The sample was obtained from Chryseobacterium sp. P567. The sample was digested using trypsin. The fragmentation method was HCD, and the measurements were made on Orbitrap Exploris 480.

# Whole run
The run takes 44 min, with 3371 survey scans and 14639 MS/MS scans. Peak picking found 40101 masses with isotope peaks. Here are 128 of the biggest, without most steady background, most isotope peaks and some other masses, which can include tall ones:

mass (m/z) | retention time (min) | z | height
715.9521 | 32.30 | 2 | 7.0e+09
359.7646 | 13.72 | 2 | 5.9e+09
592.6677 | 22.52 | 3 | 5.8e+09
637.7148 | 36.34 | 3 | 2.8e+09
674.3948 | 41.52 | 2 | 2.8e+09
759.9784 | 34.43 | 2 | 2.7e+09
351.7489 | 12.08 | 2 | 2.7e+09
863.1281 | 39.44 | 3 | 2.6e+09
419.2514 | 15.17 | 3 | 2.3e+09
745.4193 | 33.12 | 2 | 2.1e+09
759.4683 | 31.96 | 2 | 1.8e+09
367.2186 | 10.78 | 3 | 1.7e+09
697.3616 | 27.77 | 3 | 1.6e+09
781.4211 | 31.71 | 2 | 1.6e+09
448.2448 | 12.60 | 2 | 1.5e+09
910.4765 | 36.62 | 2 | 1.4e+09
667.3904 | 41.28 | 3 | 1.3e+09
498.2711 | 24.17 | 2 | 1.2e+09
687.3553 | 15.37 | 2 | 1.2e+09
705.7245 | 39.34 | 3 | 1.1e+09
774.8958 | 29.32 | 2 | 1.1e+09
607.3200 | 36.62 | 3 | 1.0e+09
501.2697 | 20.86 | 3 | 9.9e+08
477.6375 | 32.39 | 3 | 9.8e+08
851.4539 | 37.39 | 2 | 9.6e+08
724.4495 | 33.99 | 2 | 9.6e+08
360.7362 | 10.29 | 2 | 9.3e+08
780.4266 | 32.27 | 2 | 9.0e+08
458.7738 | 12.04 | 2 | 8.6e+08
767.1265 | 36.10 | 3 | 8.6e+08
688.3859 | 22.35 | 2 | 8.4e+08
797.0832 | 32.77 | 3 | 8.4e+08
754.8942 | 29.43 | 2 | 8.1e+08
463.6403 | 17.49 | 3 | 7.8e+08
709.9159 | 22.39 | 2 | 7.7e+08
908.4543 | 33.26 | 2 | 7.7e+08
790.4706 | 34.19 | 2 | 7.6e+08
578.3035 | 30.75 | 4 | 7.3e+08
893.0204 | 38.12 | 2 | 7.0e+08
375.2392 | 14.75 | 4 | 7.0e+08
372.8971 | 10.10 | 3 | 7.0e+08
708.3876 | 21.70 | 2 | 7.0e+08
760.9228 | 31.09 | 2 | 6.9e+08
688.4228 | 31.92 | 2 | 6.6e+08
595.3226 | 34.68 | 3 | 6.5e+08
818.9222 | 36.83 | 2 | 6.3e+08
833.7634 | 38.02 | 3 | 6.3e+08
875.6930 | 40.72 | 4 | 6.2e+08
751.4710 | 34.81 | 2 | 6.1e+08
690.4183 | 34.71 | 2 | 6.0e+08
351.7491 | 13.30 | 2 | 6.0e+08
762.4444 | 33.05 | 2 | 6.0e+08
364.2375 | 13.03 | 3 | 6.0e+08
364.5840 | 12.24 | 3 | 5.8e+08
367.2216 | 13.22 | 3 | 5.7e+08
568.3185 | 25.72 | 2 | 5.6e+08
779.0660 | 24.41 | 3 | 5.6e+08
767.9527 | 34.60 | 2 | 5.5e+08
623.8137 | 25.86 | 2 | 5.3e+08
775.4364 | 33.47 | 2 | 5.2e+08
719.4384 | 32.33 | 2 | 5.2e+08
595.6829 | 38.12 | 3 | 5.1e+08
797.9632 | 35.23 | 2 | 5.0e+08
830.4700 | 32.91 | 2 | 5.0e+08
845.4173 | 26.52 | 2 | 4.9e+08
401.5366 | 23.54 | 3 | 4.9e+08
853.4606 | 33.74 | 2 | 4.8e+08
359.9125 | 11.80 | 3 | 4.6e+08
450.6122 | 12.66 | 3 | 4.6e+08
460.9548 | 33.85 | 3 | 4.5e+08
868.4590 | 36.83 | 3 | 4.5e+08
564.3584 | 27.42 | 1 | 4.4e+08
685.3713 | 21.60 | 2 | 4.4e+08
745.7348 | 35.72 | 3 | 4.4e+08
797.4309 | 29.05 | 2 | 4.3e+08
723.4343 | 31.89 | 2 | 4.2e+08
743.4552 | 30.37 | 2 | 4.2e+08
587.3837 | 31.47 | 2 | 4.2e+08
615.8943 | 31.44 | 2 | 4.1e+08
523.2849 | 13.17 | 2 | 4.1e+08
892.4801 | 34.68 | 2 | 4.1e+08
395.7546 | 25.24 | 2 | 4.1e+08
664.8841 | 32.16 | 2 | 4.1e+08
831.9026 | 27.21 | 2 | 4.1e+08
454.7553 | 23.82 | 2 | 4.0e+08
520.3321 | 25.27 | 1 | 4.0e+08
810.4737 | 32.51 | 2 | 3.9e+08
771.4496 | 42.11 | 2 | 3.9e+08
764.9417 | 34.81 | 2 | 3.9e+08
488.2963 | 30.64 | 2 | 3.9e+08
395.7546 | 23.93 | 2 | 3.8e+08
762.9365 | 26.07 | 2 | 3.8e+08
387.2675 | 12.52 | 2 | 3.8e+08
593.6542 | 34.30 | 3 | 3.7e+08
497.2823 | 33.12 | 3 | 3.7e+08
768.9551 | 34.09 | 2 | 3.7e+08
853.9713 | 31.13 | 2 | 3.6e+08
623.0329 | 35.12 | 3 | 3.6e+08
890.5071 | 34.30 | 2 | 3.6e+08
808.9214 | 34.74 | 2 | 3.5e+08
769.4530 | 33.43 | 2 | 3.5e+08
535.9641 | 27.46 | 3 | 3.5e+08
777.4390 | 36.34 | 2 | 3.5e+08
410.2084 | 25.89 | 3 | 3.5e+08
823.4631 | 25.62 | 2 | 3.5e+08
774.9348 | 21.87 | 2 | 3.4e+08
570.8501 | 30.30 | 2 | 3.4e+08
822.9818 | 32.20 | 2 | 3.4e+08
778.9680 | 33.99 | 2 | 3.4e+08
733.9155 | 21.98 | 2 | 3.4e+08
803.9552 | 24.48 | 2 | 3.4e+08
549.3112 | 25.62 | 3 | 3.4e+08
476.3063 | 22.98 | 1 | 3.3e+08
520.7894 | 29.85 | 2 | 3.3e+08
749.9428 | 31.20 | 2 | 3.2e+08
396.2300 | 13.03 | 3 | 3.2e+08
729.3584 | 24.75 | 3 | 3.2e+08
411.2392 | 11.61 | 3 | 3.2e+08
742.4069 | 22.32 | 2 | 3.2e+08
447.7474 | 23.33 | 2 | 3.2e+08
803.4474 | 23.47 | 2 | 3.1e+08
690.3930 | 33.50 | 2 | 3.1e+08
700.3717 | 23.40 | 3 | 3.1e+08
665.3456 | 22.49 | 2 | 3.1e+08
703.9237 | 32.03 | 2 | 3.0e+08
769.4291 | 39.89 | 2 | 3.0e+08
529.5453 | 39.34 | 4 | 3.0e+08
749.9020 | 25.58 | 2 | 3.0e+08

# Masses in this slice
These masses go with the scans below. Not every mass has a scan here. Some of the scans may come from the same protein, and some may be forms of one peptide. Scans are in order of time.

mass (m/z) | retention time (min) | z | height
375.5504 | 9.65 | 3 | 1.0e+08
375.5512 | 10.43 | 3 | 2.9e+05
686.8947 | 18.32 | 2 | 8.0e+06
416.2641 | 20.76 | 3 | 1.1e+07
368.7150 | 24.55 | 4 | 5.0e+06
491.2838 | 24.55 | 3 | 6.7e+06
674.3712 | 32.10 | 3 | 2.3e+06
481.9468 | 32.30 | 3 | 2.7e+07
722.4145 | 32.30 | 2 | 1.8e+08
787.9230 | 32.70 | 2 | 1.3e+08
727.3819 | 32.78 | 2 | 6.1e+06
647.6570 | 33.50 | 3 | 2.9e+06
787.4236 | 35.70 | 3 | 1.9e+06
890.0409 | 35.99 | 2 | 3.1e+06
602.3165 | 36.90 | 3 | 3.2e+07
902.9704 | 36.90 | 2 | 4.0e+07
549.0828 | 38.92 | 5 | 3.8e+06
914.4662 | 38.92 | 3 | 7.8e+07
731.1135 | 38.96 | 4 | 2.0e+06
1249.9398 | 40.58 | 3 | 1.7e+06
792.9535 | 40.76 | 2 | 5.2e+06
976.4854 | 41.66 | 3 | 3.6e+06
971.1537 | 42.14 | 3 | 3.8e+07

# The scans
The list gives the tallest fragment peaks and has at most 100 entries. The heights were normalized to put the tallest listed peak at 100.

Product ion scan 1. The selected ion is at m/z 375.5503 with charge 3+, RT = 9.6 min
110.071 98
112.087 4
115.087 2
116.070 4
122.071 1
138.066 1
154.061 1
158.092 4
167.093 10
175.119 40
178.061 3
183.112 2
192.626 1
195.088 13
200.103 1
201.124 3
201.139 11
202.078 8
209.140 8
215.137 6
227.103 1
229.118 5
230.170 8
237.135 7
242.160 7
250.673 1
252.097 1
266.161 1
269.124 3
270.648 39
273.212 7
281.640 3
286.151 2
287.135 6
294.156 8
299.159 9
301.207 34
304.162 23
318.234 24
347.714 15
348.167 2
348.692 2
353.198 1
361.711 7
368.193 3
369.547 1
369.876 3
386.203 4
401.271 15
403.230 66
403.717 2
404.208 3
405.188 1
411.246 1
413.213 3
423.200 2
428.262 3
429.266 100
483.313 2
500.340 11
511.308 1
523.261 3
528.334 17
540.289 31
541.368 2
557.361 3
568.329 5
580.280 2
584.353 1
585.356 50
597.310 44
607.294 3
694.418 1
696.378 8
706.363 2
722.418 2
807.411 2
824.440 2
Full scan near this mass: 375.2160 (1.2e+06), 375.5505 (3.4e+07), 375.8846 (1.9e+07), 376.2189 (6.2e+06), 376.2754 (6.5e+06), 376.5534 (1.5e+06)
Sequence: (tmt)-AQVGHVER
P(correct): 0.99
Marked peaks:
y1 175.12
y2 304.16
y3 403.23
y4 540.29
y4^2+ 270.65
y5 597.31
y5^2+ 299.16
y6 696.38
y6^2+ 348.69
y7 824.44
b1 301.21
b2 429.27
b3 528.33
b4 585.36
b5 722.42
b5^2+ 361.71
b6^2+ 411.25
y1-NH3 158.09
y2-H2O 286.15
y2-NH3 287.14
y3-NH3 386.20
y4-NH3 523.26
y5-NH3 580.28
y7-NH3 807.41
y7-H2O^2+ 403.72
y7-NH3^2+ 404.21
b3-NH3 511.31
b4-NH3 568.33
b5-NH3^2+ 353.20
a1 273.21
a2 401.27
a3 500.34
a4 557.36
a5 694.42
prec-H2O^3+ 369.55
prec-NH3^3+ 369.88
internal GH-CO 167.09
internal GH 195.09
internal VE-CO 201.12
internal HV-CO 209.14
internal VE 229.12
internal HV 237.14
internal VGH 294.16
internal GHVE 423.20
imm H 110.07
imm R-NH3 112.09
whole tag 230.17

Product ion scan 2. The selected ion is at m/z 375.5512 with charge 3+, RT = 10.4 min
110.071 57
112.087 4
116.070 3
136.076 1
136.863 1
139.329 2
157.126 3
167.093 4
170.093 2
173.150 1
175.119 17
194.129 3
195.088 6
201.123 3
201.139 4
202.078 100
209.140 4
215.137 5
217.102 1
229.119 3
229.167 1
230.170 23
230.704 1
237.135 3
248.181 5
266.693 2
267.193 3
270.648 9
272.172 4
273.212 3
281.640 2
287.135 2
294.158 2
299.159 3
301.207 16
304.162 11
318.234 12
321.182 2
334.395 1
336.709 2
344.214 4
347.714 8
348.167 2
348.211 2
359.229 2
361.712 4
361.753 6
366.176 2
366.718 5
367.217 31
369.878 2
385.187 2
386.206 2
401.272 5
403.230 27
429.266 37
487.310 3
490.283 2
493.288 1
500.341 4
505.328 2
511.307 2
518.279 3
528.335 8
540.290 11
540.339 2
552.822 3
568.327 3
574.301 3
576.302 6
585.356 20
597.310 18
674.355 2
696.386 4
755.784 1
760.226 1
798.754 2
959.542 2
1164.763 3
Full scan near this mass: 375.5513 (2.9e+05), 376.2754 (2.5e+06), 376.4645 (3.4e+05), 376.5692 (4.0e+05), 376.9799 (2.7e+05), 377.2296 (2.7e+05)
The same precursor as scan 1. Shared peaks include scan 1's y1, y2, y3, y4, y4^2+, y5, y5^2+ and y6.
Sequence: (tmt)-AQVGHVER
P(correct): 0.99
Marked peaks:
y1 175.12
y2 304.16
y3 403.23
y4 540.29
y4^2+ 270.65
y5 597.31
y5^2+ 299.16
y6 696.39
b1 301.21
b2 429.27
b3 528.34
b4 585.36
b5^2+ 361.71
y2-NH3 287.14
y3-NH3 386.21
b3-NH3 511.31
b4-NH3 568.33
a1 273.21
a2 401.27
a3 500.34
prec-NH3^3+ 369.88
internal GH-CO 167.09
internal GH 195.09
internal VE-CO 201.12
internal HV-CO 209.14
internal VE 229.12
internal HV 237.14
internal VGH 294.16
internal HVE-H2O 348.17
internal HVE 366.18
imm H 110.07
imm R-NH3 112.09
whole tag 230.17

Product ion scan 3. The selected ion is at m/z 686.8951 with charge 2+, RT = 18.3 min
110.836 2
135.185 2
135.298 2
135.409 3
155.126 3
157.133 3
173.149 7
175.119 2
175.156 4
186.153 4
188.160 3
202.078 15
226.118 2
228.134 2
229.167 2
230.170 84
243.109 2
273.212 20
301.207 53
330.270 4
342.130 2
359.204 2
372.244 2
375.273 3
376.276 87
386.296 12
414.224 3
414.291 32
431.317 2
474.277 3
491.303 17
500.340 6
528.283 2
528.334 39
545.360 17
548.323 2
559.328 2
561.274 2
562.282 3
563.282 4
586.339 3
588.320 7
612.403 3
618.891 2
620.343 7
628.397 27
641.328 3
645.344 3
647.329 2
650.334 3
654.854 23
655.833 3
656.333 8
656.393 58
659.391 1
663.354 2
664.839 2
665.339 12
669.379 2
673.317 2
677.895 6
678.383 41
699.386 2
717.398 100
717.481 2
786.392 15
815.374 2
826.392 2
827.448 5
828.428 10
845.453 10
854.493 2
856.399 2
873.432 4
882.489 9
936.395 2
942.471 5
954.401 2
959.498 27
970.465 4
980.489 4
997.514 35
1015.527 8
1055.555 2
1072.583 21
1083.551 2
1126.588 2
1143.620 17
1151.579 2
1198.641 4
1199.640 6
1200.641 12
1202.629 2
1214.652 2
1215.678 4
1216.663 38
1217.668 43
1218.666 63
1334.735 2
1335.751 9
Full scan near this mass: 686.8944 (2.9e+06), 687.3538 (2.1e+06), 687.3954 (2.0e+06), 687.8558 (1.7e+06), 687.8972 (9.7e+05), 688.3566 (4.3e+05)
Sequence: (tmt)-ALNQPEDK(tmt)
P(correct): 0.99
Marked peaks:
y1 376.28
y2 491.30
y3 620.34
y4 717.40
y4^2+ 359.20
y5 845.45
y6 959.50
y7 1072.58
b1 301.21
b2 414.29
b3 528.33
b4 656.39
b6 882.49
b7 997.51
y2-NH3 474.28
y4-H2O 699.39
y5-H2O 827.45
y5-NH3 828.43
y5-H2O^2+ 414.22
y6-NH3 942.47
y7-NH3 1055.56
y7-NH3^2+ 528.28
b7-NH3 980.49
a1 273.21
a2 386.30
a3 500.34
a4 628.40
a6 854.49
prec-H2O^2+ 677.90
prec-NH3^2+ 678.38
internal QP 226.12
internal LN 228.13
internal NQ 243.11
internal PED 342.13
whole tag 230.17

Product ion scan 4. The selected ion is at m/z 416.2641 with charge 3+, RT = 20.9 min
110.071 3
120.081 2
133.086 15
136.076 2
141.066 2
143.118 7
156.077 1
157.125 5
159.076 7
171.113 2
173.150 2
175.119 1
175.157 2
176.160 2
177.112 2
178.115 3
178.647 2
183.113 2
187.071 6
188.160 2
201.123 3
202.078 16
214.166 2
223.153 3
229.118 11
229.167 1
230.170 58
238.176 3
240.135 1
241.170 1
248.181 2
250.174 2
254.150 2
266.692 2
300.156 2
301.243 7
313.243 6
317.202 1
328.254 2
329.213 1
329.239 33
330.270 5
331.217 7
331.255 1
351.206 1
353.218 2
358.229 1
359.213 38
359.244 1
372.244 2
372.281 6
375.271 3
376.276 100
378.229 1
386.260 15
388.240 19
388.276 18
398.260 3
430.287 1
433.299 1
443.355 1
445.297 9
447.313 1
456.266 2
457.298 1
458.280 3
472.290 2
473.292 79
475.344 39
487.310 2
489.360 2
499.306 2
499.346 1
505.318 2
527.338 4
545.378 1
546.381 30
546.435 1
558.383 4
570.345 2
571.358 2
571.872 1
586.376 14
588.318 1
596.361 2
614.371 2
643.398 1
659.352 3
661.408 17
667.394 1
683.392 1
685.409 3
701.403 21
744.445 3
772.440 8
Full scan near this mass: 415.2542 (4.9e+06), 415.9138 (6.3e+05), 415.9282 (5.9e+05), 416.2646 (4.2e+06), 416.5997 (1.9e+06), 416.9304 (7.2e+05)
Sequence: DK(tmt)LDAVK(tmt)
P(correct): 0.95
Marked peaks:
y1 376.28
y2 475.34
y2^2+ 238.18
y3 546.38
y4 661.41
b2 473.29
b3 586.38
b4 701.40
b4^2+ 351.21
b5 772.44
y4-H2O 643.40
b2-NH3 456.27
b4-H2O 683.39
a2 445.30
a3 558.38
a5 744.45
internal AV-CO 143.12
internal DA-CO 159.08
internal AV 171.11
internal DA 187.07
internal LD-CO 201.12
internal LD 229.12
internal LDA 300.16
whole tag 230.17

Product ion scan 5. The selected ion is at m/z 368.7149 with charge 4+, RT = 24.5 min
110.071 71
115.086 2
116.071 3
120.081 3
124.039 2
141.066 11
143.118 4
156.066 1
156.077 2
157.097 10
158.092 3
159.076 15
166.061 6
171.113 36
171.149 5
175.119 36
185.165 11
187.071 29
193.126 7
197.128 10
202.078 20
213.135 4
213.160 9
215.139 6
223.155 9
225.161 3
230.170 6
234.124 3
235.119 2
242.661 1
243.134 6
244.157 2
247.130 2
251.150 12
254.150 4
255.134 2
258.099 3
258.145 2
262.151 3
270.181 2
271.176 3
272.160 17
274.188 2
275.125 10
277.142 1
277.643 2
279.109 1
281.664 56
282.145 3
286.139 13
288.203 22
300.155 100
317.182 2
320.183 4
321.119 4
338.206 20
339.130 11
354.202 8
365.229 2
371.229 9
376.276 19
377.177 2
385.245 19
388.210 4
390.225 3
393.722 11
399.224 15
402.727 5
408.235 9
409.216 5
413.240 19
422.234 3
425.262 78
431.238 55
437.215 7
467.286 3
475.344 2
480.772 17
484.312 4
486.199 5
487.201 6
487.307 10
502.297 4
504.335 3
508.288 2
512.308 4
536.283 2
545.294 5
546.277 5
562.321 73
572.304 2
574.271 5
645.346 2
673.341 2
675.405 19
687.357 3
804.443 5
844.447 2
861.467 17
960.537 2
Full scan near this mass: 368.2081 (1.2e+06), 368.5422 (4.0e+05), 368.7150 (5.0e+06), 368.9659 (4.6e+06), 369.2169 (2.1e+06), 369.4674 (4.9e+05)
Sequence: IGEIVVGEIHHIR
P(correct): 0.99
Marked peaks:
y1 175.12
y2 288.20
y3 425.26
y3^2+ 213.14
y4 562.32
y4^2+ 281.66
y5 675.41
y5^2+ 338.21
y6 804.44
y6^2+ 402.73
y7 861.47
y7^2+ 431.24
y8 960.54
y8^2+ 480.77
b2 171.11
b3 300.16
b4 413.24
b5 512.31
y1-NH3 158.09
y2-NH3 271.18
y3-NH3 408.24
y4-NH3 545.29
y6-H2O^2+ 393.72
y7-NH3 844.45
y7-H2O^2+ 422.23
b3-H2O 282.15
a2 143.12
a3 272.16
a4 385.25
a5 484.31
internal VG 157.10
internal GE-CO 159.08
internal IV-CO 185.17
internal GE 187.07
internal IV 213.16
internal EI-CO 215.14
internal IH-CO 223.16
internal EI 243.13
internal HH-CO 247.13
internal IH 251.15
internal HH 275.13
internal VGE 286.14
internal IHH 388.21
internal GEIV 399.22
internal GEIH 437.22
imm H 110.07

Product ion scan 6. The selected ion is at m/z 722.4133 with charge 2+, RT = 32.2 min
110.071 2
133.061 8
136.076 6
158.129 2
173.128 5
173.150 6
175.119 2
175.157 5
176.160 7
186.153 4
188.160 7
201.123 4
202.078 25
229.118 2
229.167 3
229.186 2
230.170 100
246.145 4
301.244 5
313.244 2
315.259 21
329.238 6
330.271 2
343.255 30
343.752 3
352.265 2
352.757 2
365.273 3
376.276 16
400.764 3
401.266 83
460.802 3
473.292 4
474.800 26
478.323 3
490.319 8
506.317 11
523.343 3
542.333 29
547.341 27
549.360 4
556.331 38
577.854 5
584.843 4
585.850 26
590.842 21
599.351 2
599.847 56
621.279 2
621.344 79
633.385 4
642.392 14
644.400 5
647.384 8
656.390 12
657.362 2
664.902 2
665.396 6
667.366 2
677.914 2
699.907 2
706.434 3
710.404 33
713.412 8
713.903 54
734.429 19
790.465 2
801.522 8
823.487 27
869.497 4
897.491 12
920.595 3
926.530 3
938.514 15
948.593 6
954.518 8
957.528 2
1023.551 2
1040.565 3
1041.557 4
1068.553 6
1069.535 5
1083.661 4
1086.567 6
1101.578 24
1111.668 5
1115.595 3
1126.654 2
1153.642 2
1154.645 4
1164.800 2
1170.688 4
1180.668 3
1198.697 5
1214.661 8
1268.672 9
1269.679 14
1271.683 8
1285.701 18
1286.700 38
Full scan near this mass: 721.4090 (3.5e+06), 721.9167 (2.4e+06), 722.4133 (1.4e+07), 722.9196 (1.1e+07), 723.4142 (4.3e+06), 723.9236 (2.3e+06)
Sequence: (tmt)-LYDIYGNK(tmt)
P(correct): 0.99
Marked peaks:
y1 376.28
y2 490.32
y3 547.34
y4 710.40
y5 823.49
y6 938.51
y7 1101.58
b1 343.26
b2 506.32
b3 621.34
b4 734.43
b5 897.49
b6 954.52
b7 1068.55
y2-NH3 473.29
a1 315.26
a2 478.32
a4 706.43
a5 869.50
a7 1040.57
prec-H2O^2+ 713.41
prec-NH3^2+ 713.90
imm Y 136.08
whole tag 230.17

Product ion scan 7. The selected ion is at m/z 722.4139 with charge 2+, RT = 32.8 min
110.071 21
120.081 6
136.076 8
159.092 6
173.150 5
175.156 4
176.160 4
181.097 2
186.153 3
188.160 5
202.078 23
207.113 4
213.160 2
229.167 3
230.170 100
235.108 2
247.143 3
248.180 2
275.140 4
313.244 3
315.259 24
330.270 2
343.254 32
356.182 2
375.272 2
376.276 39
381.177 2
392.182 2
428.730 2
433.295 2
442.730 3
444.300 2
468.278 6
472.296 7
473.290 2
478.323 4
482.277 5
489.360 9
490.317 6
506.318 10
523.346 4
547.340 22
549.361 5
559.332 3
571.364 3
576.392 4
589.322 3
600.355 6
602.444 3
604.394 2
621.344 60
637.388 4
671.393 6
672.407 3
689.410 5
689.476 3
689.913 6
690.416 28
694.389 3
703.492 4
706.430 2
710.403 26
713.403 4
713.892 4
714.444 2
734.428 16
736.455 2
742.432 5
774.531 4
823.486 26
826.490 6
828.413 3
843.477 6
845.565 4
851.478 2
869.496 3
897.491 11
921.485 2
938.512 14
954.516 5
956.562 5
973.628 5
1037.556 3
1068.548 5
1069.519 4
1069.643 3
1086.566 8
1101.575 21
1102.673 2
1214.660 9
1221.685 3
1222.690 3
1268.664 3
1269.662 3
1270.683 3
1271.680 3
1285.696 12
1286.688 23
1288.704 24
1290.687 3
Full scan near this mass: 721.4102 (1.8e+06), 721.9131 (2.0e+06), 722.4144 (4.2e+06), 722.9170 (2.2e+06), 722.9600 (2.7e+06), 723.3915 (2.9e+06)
The same precursor as scan 6. The peaks in common include that scan's b7, y1, y2, y3, y4, y5, y6 and y7.
Sequence: (tmt)-LYDIYGNK(tmt)
P(correct): 0.99
Marked peaks:
y1 376.28
y2 490.32
y3 547.34
y4 710.40
y5 823.49
y6 938.51
y7 1101.58
b1 343.25
b2 506.32
b3 621.34
b4 734.43
b5 897.49
b6 954.52
b7 1068.55
y2-NH3 473.29
y6-NH3 921.49
a1 315.26
a2 478.32
a4 706.43
a5 869.50
prec-H2O^2+ 713.40
internal YDI 392.18
imm Y 136.08
whole tag 230.17

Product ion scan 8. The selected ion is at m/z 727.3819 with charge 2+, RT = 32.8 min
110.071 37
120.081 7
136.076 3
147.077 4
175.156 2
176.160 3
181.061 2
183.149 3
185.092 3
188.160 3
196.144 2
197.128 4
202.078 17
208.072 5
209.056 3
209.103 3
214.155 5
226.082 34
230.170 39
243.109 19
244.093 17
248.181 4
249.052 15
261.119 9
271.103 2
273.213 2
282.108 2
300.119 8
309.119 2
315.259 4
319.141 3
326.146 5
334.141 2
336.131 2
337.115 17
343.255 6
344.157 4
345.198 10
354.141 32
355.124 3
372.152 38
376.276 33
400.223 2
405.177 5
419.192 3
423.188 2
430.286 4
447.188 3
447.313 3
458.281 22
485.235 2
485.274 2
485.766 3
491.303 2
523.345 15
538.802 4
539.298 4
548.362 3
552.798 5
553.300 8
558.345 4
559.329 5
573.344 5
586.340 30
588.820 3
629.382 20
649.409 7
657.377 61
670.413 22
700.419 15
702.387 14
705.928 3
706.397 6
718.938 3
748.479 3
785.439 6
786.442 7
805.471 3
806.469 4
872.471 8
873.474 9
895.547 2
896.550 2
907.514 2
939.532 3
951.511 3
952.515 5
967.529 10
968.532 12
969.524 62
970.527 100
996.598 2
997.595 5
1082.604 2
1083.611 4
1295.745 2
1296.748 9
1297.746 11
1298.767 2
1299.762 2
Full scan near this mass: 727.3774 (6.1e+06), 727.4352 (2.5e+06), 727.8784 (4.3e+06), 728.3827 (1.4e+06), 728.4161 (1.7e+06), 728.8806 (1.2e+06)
Sequence: ENQIPSDFFK(tmt)
P(correct): 0.99
Marked peaks:
y1 376.28
y2 523.35
y3 670.41
y4 785.44
y5 872.47
y6 969.52
y7 1082.60
b2 244.09
b3 372.15
b4 485.24
y6-H2O 951.51
b2-H2O 226.08
b3-H2O 354.14
b3-NH3 355.12
a3 344.16
internal PSD-H2O 282.11
internal PSD 300.12
internal PSDF 447.19
imm F 120.08
whole tag 230.17

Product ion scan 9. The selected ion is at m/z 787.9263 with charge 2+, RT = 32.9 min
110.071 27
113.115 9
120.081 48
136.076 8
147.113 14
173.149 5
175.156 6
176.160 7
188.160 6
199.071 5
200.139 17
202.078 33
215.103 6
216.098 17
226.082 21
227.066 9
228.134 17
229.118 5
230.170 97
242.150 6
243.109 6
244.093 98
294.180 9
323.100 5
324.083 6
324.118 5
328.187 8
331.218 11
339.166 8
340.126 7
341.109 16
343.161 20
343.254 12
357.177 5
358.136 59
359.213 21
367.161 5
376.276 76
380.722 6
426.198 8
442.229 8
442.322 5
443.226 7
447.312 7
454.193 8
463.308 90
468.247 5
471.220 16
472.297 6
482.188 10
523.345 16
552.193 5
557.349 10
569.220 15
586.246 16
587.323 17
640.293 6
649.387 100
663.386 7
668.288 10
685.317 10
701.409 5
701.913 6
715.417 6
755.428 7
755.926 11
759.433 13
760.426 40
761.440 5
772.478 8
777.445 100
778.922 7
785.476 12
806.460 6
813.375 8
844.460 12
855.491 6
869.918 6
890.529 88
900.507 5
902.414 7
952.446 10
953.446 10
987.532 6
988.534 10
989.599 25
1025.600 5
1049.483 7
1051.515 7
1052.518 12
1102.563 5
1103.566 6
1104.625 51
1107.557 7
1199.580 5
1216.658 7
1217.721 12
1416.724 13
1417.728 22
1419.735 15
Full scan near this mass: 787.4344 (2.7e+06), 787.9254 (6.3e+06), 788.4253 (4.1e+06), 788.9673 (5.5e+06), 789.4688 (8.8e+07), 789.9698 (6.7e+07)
Sequence: NENIDVIQWSK(tmt)
P(correct): 0.90
Marked peaks:
y1 376.28
y2 463.31
y3 649.39
y4 777.45
y5 890.53
y6 989.60
y7 1104.63
b2 244.09
b3 358.14
b4 471.22
b5 586.25
b6 685.32
b10 1199.58
y4-H2O 759.43
y4-NH3 760.43
b2-H2O 226.08
b2-NH3 227.07
b3-H2O 340.13
b3-NH3 341.11
b4-NH3 454.19
b5-NH3 569.22
b6-NH3 668.29
a2 216.10
a4 443.23
prec-H2O^2+ 778.92
internal NI-CO 200.14
internal DV 215.10
internal NI 228.13
internal ID 229.12
internal IQ 242.15
internal IDV 328.19
internal ENI-H2O 339.17
internal NID 343.16
internal ENI 357.18
internal NIDV 442.23
whole tag 230.17

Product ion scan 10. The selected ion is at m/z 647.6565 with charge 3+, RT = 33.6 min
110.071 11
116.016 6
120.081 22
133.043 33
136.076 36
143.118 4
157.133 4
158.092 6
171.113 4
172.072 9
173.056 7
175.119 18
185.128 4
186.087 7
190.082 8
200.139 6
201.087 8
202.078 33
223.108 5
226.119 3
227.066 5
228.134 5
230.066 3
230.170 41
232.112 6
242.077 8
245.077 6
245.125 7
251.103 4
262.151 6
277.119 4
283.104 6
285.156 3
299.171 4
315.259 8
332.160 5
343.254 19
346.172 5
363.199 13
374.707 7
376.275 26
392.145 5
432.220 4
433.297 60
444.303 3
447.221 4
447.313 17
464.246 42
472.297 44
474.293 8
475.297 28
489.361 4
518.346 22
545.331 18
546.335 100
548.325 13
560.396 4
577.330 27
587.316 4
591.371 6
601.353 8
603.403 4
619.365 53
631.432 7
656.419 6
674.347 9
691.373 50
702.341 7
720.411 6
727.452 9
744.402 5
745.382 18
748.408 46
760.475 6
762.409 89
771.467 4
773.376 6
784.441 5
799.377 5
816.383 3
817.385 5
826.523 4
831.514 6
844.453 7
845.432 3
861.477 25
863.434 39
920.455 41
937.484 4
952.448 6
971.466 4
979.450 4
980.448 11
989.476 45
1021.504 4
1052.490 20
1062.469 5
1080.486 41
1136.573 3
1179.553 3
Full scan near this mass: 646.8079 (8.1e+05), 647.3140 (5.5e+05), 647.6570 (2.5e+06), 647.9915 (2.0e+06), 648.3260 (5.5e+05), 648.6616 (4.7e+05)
Sequence: (tmt)-IEFEN(deam)GC(cam)VANLTTSR
P(correct): 0.99
Marked peaks:
y1 175.12
y2 262.15
y3 363.20
y4 464.25
y5 577.33
y6 691.37
y7 762.41
y8 861.48
y9 1021.50
b1 343.25
b2 472.30
b3 619.37
b4 748.41
b5 863.43
b6 920.46
b7 1080.49
b8 1179.55
y1-NH3 158.09
y2-NH3 245.13
y3-NH3 346.17
y4-NH3 447.22
y6-NH3 674.35
y7-H2O 744.40
y7-NH3 745.38
y8-NH3 844.45
b3-H2O 601.35
b7-H2O 1062.47
a1 315.26
a2 444.30
a3 591.37
a4 720.41
a7 1052.49
internal VA-CO 143.12
internal VA 171.11
internal N(deam)G 173.06
internal AN 186.09
internal NL-CO 200.14
internal EN(deam)-H2O 227.07
internal NL 228.13
internal EN(deam) 245.08
internal EF 277.12
internal VAN 285.16
internal ANL 299.17
internal FEN(deam) 392.15
imm F 120.08
imm C(cam) 133.04
whole tag 230.17

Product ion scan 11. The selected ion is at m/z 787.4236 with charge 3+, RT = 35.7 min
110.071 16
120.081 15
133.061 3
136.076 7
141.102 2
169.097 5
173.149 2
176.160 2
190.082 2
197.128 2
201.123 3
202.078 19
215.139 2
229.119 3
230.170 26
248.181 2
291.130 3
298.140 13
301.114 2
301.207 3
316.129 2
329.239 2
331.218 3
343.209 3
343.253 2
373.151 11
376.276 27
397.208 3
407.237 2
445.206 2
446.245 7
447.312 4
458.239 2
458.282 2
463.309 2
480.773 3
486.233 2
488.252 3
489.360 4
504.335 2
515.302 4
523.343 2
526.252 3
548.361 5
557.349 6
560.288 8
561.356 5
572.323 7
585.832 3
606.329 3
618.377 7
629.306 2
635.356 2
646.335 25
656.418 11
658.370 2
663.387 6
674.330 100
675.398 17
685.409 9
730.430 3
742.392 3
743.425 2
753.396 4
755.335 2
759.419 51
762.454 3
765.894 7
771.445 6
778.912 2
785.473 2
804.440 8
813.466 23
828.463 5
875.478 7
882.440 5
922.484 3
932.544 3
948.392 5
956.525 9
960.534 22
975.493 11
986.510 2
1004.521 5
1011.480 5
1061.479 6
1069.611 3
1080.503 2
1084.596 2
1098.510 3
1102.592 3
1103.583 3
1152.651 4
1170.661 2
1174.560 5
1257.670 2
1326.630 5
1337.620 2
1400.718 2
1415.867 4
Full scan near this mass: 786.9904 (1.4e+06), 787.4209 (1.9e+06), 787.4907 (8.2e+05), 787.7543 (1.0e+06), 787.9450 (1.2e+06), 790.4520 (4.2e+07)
Sequence: (tmt)-AVDGIQFPAEVEAEGGGQK(tmt)
P(correct): 0.99
Marked peaks:
y1 376.28
y2 504.34
y3 561.36
y4 618.38
y5 675.40
y6 804.44
y7 875.48
y8 1004.52
y9 1103.58
y12 1400.72
b1 301.21
b3 515.30
b4 572.32
b5 685.41
b6 813.47
b7 960.53
b10 1257.67
y5-NH3 658.37
y8-H2O 986.51
a6 785.47
a7 932.54
internal PAE 298.14
internal EGGG 301.11
internal PAEV 397.21
internal FPAE 445.21
internal PAEVE 526.25
imm F 120.08
whole tag 230.17

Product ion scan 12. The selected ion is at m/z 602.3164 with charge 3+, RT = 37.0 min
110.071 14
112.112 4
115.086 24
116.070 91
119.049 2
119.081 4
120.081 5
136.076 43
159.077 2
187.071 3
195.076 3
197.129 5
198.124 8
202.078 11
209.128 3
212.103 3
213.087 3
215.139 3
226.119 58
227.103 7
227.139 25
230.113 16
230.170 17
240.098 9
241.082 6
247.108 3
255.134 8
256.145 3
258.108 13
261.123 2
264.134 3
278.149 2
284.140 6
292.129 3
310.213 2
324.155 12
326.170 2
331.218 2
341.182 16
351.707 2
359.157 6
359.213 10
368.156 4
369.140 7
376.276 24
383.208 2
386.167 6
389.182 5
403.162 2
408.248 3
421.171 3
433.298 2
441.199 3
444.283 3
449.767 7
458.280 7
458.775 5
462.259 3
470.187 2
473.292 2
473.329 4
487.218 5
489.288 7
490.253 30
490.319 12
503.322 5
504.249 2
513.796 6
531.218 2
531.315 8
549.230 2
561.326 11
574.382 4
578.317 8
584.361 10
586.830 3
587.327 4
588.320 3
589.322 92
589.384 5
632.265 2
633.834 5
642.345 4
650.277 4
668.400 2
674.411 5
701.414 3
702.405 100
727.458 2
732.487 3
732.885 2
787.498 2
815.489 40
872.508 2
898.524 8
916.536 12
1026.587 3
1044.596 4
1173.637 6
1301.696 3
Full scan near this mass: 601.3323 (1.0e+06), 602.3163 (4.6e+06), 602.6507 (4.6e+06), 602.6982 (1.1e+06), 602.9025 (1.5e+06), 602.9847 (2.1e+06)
Sequence: (tmt)-EMVILTQEQYPQP
P(correct): 0.99
Marked peaks:
y1 116.07
y3 341.18
y4 504.25
b1 359.21
b2 490.25
b3 589.32
b4 702.41
b5 815.49
b6 916.54
b7 1044.60
b8 1173.64
b9 1301.70
y2-H2O 226.12
y2-NH3 227.10
y3-NH3 324.16
y4-NH3 487.22
b6-H2O 898.52
b7-H2O 1026.59
a1 331.22
a2 462.26
a3 561.33
a4 674.41
a5 787.50
internal LT-H2O 197.13
internal TQ-H2O 212.10
internal LT 215.14
internal TQ 230.11
internal QE-H2O 240.10
internal QE 258.11
internal YP 261.12
internal QY-CO 264.13
internal QY 292.13
internal TQE 359.16
internal QEQ-H2O 368.16
internal QEQ 386.17
internal QYP 389.18
internal EQY-H2O 403.16
internal EQY 421.17
internal QEQY 549.23
imm Y 136.08
whole tag 230.17

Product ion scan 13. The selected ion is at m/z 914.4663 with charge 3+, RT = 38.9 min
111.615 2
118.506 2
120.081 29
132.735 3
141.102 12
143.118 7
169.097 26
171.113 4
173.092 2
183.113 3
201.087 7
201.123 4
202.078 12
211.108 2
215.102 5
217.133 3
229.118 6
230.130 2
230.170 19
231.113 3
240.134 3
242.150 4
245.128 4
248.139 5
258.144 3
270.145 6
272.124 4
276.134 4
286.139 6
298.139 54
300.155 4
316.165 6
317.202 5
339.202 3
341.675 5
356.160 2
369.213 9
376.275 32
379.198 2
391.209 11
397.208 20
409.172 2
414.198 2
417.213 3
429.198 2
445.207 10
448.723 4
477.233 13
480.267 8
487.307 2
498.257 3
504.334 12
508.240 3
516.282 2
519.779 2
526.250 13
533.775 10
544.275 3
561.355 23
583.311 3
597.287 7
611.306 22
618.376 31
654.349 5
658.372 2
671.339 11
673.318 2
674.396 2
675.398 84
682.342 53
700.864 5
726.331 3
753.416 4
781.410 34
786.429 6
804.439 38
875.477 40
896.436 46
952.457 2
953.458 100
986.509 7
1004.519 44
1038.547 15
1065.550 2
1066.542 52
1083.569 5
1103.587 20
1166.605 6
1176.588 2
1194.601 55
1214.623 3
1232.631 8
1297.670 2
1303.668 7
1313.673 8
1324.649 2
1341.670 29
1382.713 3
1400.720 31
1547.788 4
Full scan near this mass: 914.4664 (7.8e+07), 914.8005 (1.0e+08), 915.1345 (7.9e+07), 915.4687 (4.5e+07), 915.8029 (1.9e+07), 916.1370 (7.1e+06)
Against scan 11, the neutral mass is about 381.13 Da heavier. Shared peaks include that scan's y3, y4, y5, y6, y7, y8, y9 and y12. Shifted by that mass: scan 11's b1 to 682.34 (b4 here), b3 to 896.44 (b6 here), b4 to 953.46 (b7 here), b5 to 1066.54 (b8 here), b6 to 1194.60 (b9 here).
Sequence: (tmt)-SYMAVDGIQFPAEVEAEGGGQK(tmt)
P(correct): 0.99
Marked peaks:
y1 376.28
y2 504.33
y3 561.36
y4 618.38
y5 675.40
y6 804.44
y7 875.48
y8 1004.52
y9 1103.59
y10 1232.63
y11 1303.67
y12 1400.72
y12^2+ 700.86
y13 1547.79
b1 317.20
b2 480.27
b3 611.31
b4 682.34
b5 781.41
b6 896.44
b7 953.46
b8 1066.54
b9 1194.60
b10 1341.67
y2-NH3 487.31
y5-NH3 658.37
y6-H2O 786.43
y8-H2O 986.51
y10-H2O 1214.62
y12-H2O 1382.71
b9-H2O 1176.59
b10-NH3 1324.65
a3 583.31
a4 654.35
a5 753.42
a8 1038.55
a9 1166.61
a10 1313.67
internal PA-CO 141.10
internal AV-CO 143.12
internal PA 169.10
internal AV 171.11
internal AE-CO 173.09
internal AE 201.09
internal EV-CO 201.12
internal EV-H2O 211.11
internal VD 215.10
internal FP-CO 217.13
internal EV 229.12
internal IQ 242.15
internal FP 245.13
internal QF-CO 248.14
internal VDG 272.12
internal QF 276.13
internal AVD 286.14
internal PAE 298.14
internal AEV 300.16
internal FPA 316.17
internal PAEV 397.21
internal DGIQ 414.20
internal AEVE 429.20
internal FPAE 445.21
internal PAEVE 526.25
internal PAEVEA 597.29
imm F 120.08
whole tag 230.17

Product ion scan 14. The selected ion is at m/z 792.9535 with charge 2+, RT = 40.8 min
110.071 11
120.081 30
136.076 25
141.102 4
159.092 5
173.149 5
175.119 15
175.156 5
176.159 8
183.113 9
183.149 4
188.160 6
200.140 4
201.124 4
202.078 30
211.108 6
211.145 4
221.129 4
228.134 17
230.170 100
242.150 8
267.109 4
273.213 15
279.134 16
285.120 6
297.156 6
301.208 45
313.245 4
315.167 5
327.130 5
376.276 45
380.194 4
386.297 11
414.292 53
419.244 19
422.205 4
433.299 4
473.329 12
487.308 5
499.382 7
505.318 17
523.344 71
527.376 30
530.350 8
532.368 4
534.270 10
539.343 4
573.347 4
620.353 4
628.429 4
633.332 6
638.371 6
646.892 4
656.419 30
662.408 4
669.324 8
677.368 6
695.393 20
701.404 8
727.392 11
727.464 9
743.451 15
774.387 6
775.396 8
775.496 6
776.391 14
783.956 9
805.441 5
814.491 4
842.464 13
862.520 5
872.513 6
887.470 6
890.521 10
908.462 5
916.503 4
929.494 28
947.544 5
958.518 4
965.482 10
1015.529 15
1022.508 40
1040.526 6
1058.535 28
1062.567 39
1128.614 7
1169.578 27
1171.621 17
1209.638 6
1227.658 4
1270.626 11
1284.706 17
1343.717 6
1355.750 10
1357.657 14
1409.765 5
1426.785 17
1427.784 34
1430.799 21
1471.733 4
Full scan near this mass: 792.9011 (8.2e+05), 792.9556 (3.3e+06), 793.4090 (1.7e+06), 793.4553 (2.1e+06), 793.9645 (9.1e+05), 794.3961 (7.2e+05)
Sequence: (tmt)-ALIESFGDFK(tmt)
P(correct): 0.99
Marked peaks:
y1 376.28
y2 523.34
y3 638.37
y4 695.39
y5 842.46
y6 929.49
y7 1058.54
y8 1171.62
y9 1284.71
b1 301.21
b2 414.29
b3 527.38
b4 656.42
b5 743.45
b6 890.52
b7 947.54
b8 1062.57
b9 1209.64
y7-H2O 1040.53
b6-H2O 872.51
a1 273.21
a2 386.30
a3 499.38
a6 862.52
prec-H2O^2+ 783.96
imm F 120.08
whole tag 230.17

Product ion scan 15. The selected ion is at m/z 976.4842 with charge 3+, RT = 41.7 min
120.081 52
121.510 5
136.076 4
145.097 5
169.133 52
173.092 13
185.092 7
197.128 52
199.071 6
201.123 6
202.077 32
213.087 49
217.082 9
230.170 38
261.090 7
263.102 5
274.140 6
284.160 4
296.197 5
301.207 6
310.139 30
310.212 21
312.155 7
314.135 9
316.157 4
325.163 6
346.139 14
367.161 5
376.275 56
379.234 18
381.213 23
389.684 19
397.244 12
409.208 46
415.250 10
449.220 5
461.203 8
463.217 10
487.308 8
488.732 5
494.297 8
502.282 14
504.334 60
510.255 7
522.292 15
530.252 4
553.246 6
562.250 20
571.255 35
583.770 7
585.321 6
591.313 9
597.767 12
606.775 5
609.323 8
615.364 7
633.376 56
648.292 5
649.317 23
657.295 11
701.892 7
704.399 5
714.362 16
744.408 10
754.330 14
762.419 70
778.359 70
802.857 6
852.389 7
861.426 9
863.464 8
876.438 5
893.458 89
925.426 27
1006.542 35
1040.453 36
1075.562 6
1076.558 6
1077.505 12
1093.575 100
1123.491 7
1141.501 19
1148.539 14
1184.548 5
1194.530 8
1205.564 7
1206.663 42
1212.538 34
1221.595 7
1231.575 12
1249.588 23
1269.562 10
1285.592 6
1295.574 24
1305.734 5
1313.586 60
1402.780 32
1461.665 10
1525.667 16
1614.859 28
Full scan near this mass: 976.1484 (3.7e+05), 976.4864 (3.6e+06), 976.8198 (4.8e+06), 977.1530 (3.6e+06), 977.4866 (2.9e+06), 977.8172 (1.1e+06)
Sequence: (tmt)-ANSM(ox)EFDTATPDPVISLMEEQK(tmt)
P(correct): 0.99
Marked peaks:
y1 376.28
y2 504.33
y3 633.38
y4 762.42
y5 893.46
y6 1006.54
y7 1093.58
y8 1206.66
y9 1305.73
y10 1402.78
y10^2+ 701.89
y12 1614.86
b1 301.21
b2 415.25
b3 502.28
b4 649.32
b5 778.36
b6 925.43
b7 1040.45
b8 1141.50
b9 1212.54
b10 1313.59
b12 1525.67
y2-NH3 487.31
y3-H2O 615.36
y4-H2O 744.41
y5-NH3 876.44
y7-NH3 1076.56
b4-CH4SO 585.32
b5-CH4SO 714.36
b6-CH4SO 861.43
b8-CH4SO 1077.51
b8-H2O 1123.49
b9-CH4SO 1148.54
b9-H2O 1194.53
b10-CH4SO 1249.59
b10-H2O 1295.57
b12-CH4SO 1461.67
a9 1184.55
a10 1285.59
internal TA-CO 145.10
internal PV-CO 169.13
internal TA 173.09
internal PD-CO 185.09
internal PV 197.13
internal DT-H2O 199.07
internal IS 201.12
internal PD 213.09
internal DT 217.08
internal ME 261.09
internal FD 263.10
internal TAT 274.14
internal PDP 310.14
internal PVI 310.21
internal DPV 312.16
internal TPD 314.14
internal PVIS 397.24
internal PDPV 409.21
internal SLME 461.20
internal PDPVI 522.29
internal PDPVIS 609.32
imm F 120.08
whole tag 230.17

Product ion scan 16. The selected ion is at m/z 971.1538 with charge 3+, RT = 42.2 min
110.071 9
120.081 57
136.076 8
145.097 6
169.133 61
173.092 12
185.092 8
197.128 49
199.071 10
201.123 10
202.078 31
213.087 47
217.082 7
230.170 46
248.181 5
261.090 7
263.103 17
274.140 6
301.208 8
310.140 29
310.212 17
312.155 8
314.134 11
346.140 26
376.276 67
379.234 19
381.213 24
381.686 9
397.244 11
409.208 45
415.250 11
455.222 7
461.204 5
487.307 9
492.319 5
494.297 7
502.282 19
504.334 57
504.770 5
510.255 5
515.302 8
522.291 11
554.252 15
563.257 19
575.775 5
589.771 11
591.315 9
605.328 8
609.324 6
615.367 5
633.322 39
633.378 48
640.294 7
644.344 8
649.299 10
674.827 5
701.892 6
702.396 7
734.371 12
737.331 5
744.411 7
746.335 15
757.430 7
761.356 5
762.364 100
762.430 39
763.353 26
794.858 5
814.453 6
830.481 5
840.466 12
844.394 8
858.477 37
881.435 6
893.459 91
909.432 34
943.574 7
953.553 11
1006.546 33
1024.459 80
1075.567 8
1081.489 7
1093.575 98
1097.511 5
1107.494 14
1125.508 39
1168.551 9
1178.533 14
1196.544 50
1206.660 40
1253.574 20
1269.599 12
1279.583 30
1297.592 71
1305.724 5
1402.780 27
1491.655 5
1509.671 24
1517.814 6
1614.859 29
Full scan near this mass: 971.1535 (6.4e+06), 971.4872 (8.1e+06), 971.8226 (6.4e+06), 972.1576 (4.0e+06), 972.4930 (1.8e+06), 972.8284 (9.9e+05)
Against scan 15, this peptide measures about 15.99 Da lighter. Shared peaks include that scan's y5, y6, y7, y8, y9, y10, y10^2+ and y12. Moved by the same mass: scan 15's b4 to 633.32, b5 to 762.36, b6 to 909.43, b7 to 1024.46, b8 to 1125.51.
Sequence: (tmt)-ANSMEFDTATPDPVISLMEEQK(tmt)
P(correct): 0.99
Marked peaks:
y1 376.28
y2 504.33
y3 633.38
y5 893.46
y6 1006.55
y7 1093.58
y8 1206.66
y9 1305.72
y10 1402.78
y10^2+ 701.89
y11 1517.81
y12 1614.86
b1 301.21
b2 415.25
b3 502.28
b4 633.32
b5 762.36
b6 909.43
b7 1024.46
b8 1125.51
b9 1196.54
b10 1297.59
b12 1509.67
y2-NH3 487.31
y3-H2O 615.37
y4-H2O 744.41
b8-H2O 1107.49
b9-H2O 1178.53
b10-H2O 1279.58
b12-H2O 1491.66
a4 605.33
a5 734.37
a6 881.44
a8 1097.51
a9 1168.55
a10 1269.60
internal TA-CO 145.10
internal PV-CO 169.13
internal TA 173.09
internal PD-CO 185.09
internal PV 197.13
internal DT-H2O 199.07
internal IS 201.12
internal PD 213.09
internal DT 217.08
internal ME 261.09
internal FD 263.10
internal TAT 274.14
internal PDP 310.14
internal PVI 310.21
internal DPV 312.16
internal TPD 314.13
internal PVIS 397.24
internal PDPV 409.21
internal SLME 461.20
internal PDPVI 522.29
internal PDPVIS 609.32
imm F 120.08
whole tag 230.17
y10^2+ iso1 702.40

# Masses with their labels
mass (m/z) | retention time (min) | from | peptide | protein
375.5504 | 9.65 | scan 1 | (tmt)-AQVGHVER | Gfo/Idh/MocA family oxidoreductase (A0A1Z3W1Z0)
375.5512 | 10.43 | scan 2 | (tmt)-AQVGHVER | Gfo/Idh/MocA family oxidoreductase (A0A1Z3W1Z0)
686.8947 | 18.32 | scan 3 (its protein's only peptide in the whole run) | (tmt)-ALNQPEDK(tmt) | DUF4237 domain-containing protein (A0A411DMU2) (rests on one peptide)
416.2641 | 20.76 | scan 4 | DK(tmt)LDAVK(tmt) | DUF4292 domain-containing protein (A0A411DJZ7)
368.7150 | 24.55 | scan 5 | IGEIVVGEIHHIR | nusA
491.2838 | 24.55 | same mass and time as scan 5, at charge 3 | IGEIVVGEIHHIR | nusA
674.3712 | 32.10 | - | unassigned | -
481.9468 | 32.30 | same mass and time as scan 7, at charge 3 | (tmt)-LYDIYGNK(tmt) | pyrG
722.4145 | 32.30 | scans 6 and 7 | (tmt)-LYDIYGNK(tmt) | pyrG
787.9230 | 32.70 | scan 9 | NENIDVIQWSK(tmt) | nusA
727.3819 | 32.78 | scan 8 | ENQIPSDFFK(tmt) | nusA
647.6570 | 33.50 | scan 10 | (tmt)-IEFEN(deam)GC(cam)VANLTTSR | Gfo/Idh/MocA family oxidoreductase (A0A1Z3W1Z0)
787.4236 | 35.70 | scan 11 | (tmt)-AVDGIQFPAEVEAEGGGQK(tmt) | DUF4292 domain-containing protein (A0A411DJZ7)
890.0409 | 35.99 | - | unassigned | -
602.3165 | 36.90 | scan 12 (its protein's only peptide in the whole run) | (tmt)-EMVILTQEQYPQP | DUF3127 domain-containing protein (A0A411DS75) (rests on one peptide)
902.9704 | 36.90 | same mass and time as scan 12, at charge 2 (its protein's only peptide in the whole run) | (tmt)-EMVILTQEQYPQP | DUF3127 domain-containing protein (A0A411DS75) (rests on one peptide)
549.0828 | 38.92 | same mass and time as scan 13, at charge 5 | (tmt)-SYMAVDGIQFPAEVEAEGGGQK(tmt) | DUF4292 domain-containing protein (A0A411DJZ7)
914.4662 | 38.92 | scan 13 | (tmt)-SYMAVDGIQFPAEVEAEGGGQK(tmt) | DUF4292 domain-containing protein (A0A411DJZ7)
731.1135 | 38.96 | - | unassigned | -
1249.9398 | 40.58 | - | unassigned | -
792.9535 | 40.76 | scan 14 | (tmt)-ALIESFGDFK(tmt) | nusA
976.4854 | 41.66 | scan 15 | (tmt)-ANSM(ox)EFDTATPDPVISLMEEQK(tmt) | pyrG
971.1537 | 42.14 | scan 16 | (tmt)-ANSMEFDTATPDPVISLMEEQK(tmt) | pyrG

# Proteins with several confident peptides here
- Scans 1, 2 and 10: 2 peptides of Gfo/Idh/MocA family oxidoreductase (EG352_06145, A0A1Z3W1Z0, Chryseobacterium indologenes). These scans cover residues 114-121 and 198-212 of its 320 residues.
- Scans 4, 11 and 13: 3 peptides of DUF4292 domain-containing protein (EU348_05575, A0A411DJZ7, Chryseobacterium indologenes). These scans cover residues 54-60 and 187-208 of its 228 residues.
- Scans 5, 8, 9 and 14: 4 peptides of Transcription termination/antitermination protein NusA (nusA, A0A1Z3W725, Chryseobacterium indologenes). These scans cover residues 5-14, 137-149, 168-177 and 271-281 of its 411 residues.
- Scans 6, 7, 15 and 16: 2 peptides of CTP synthase (pyrG, A0A411DKD5, Chryseobacterium indologenes). These scans cover residues 405-426 and 450-457 of its 535 residues.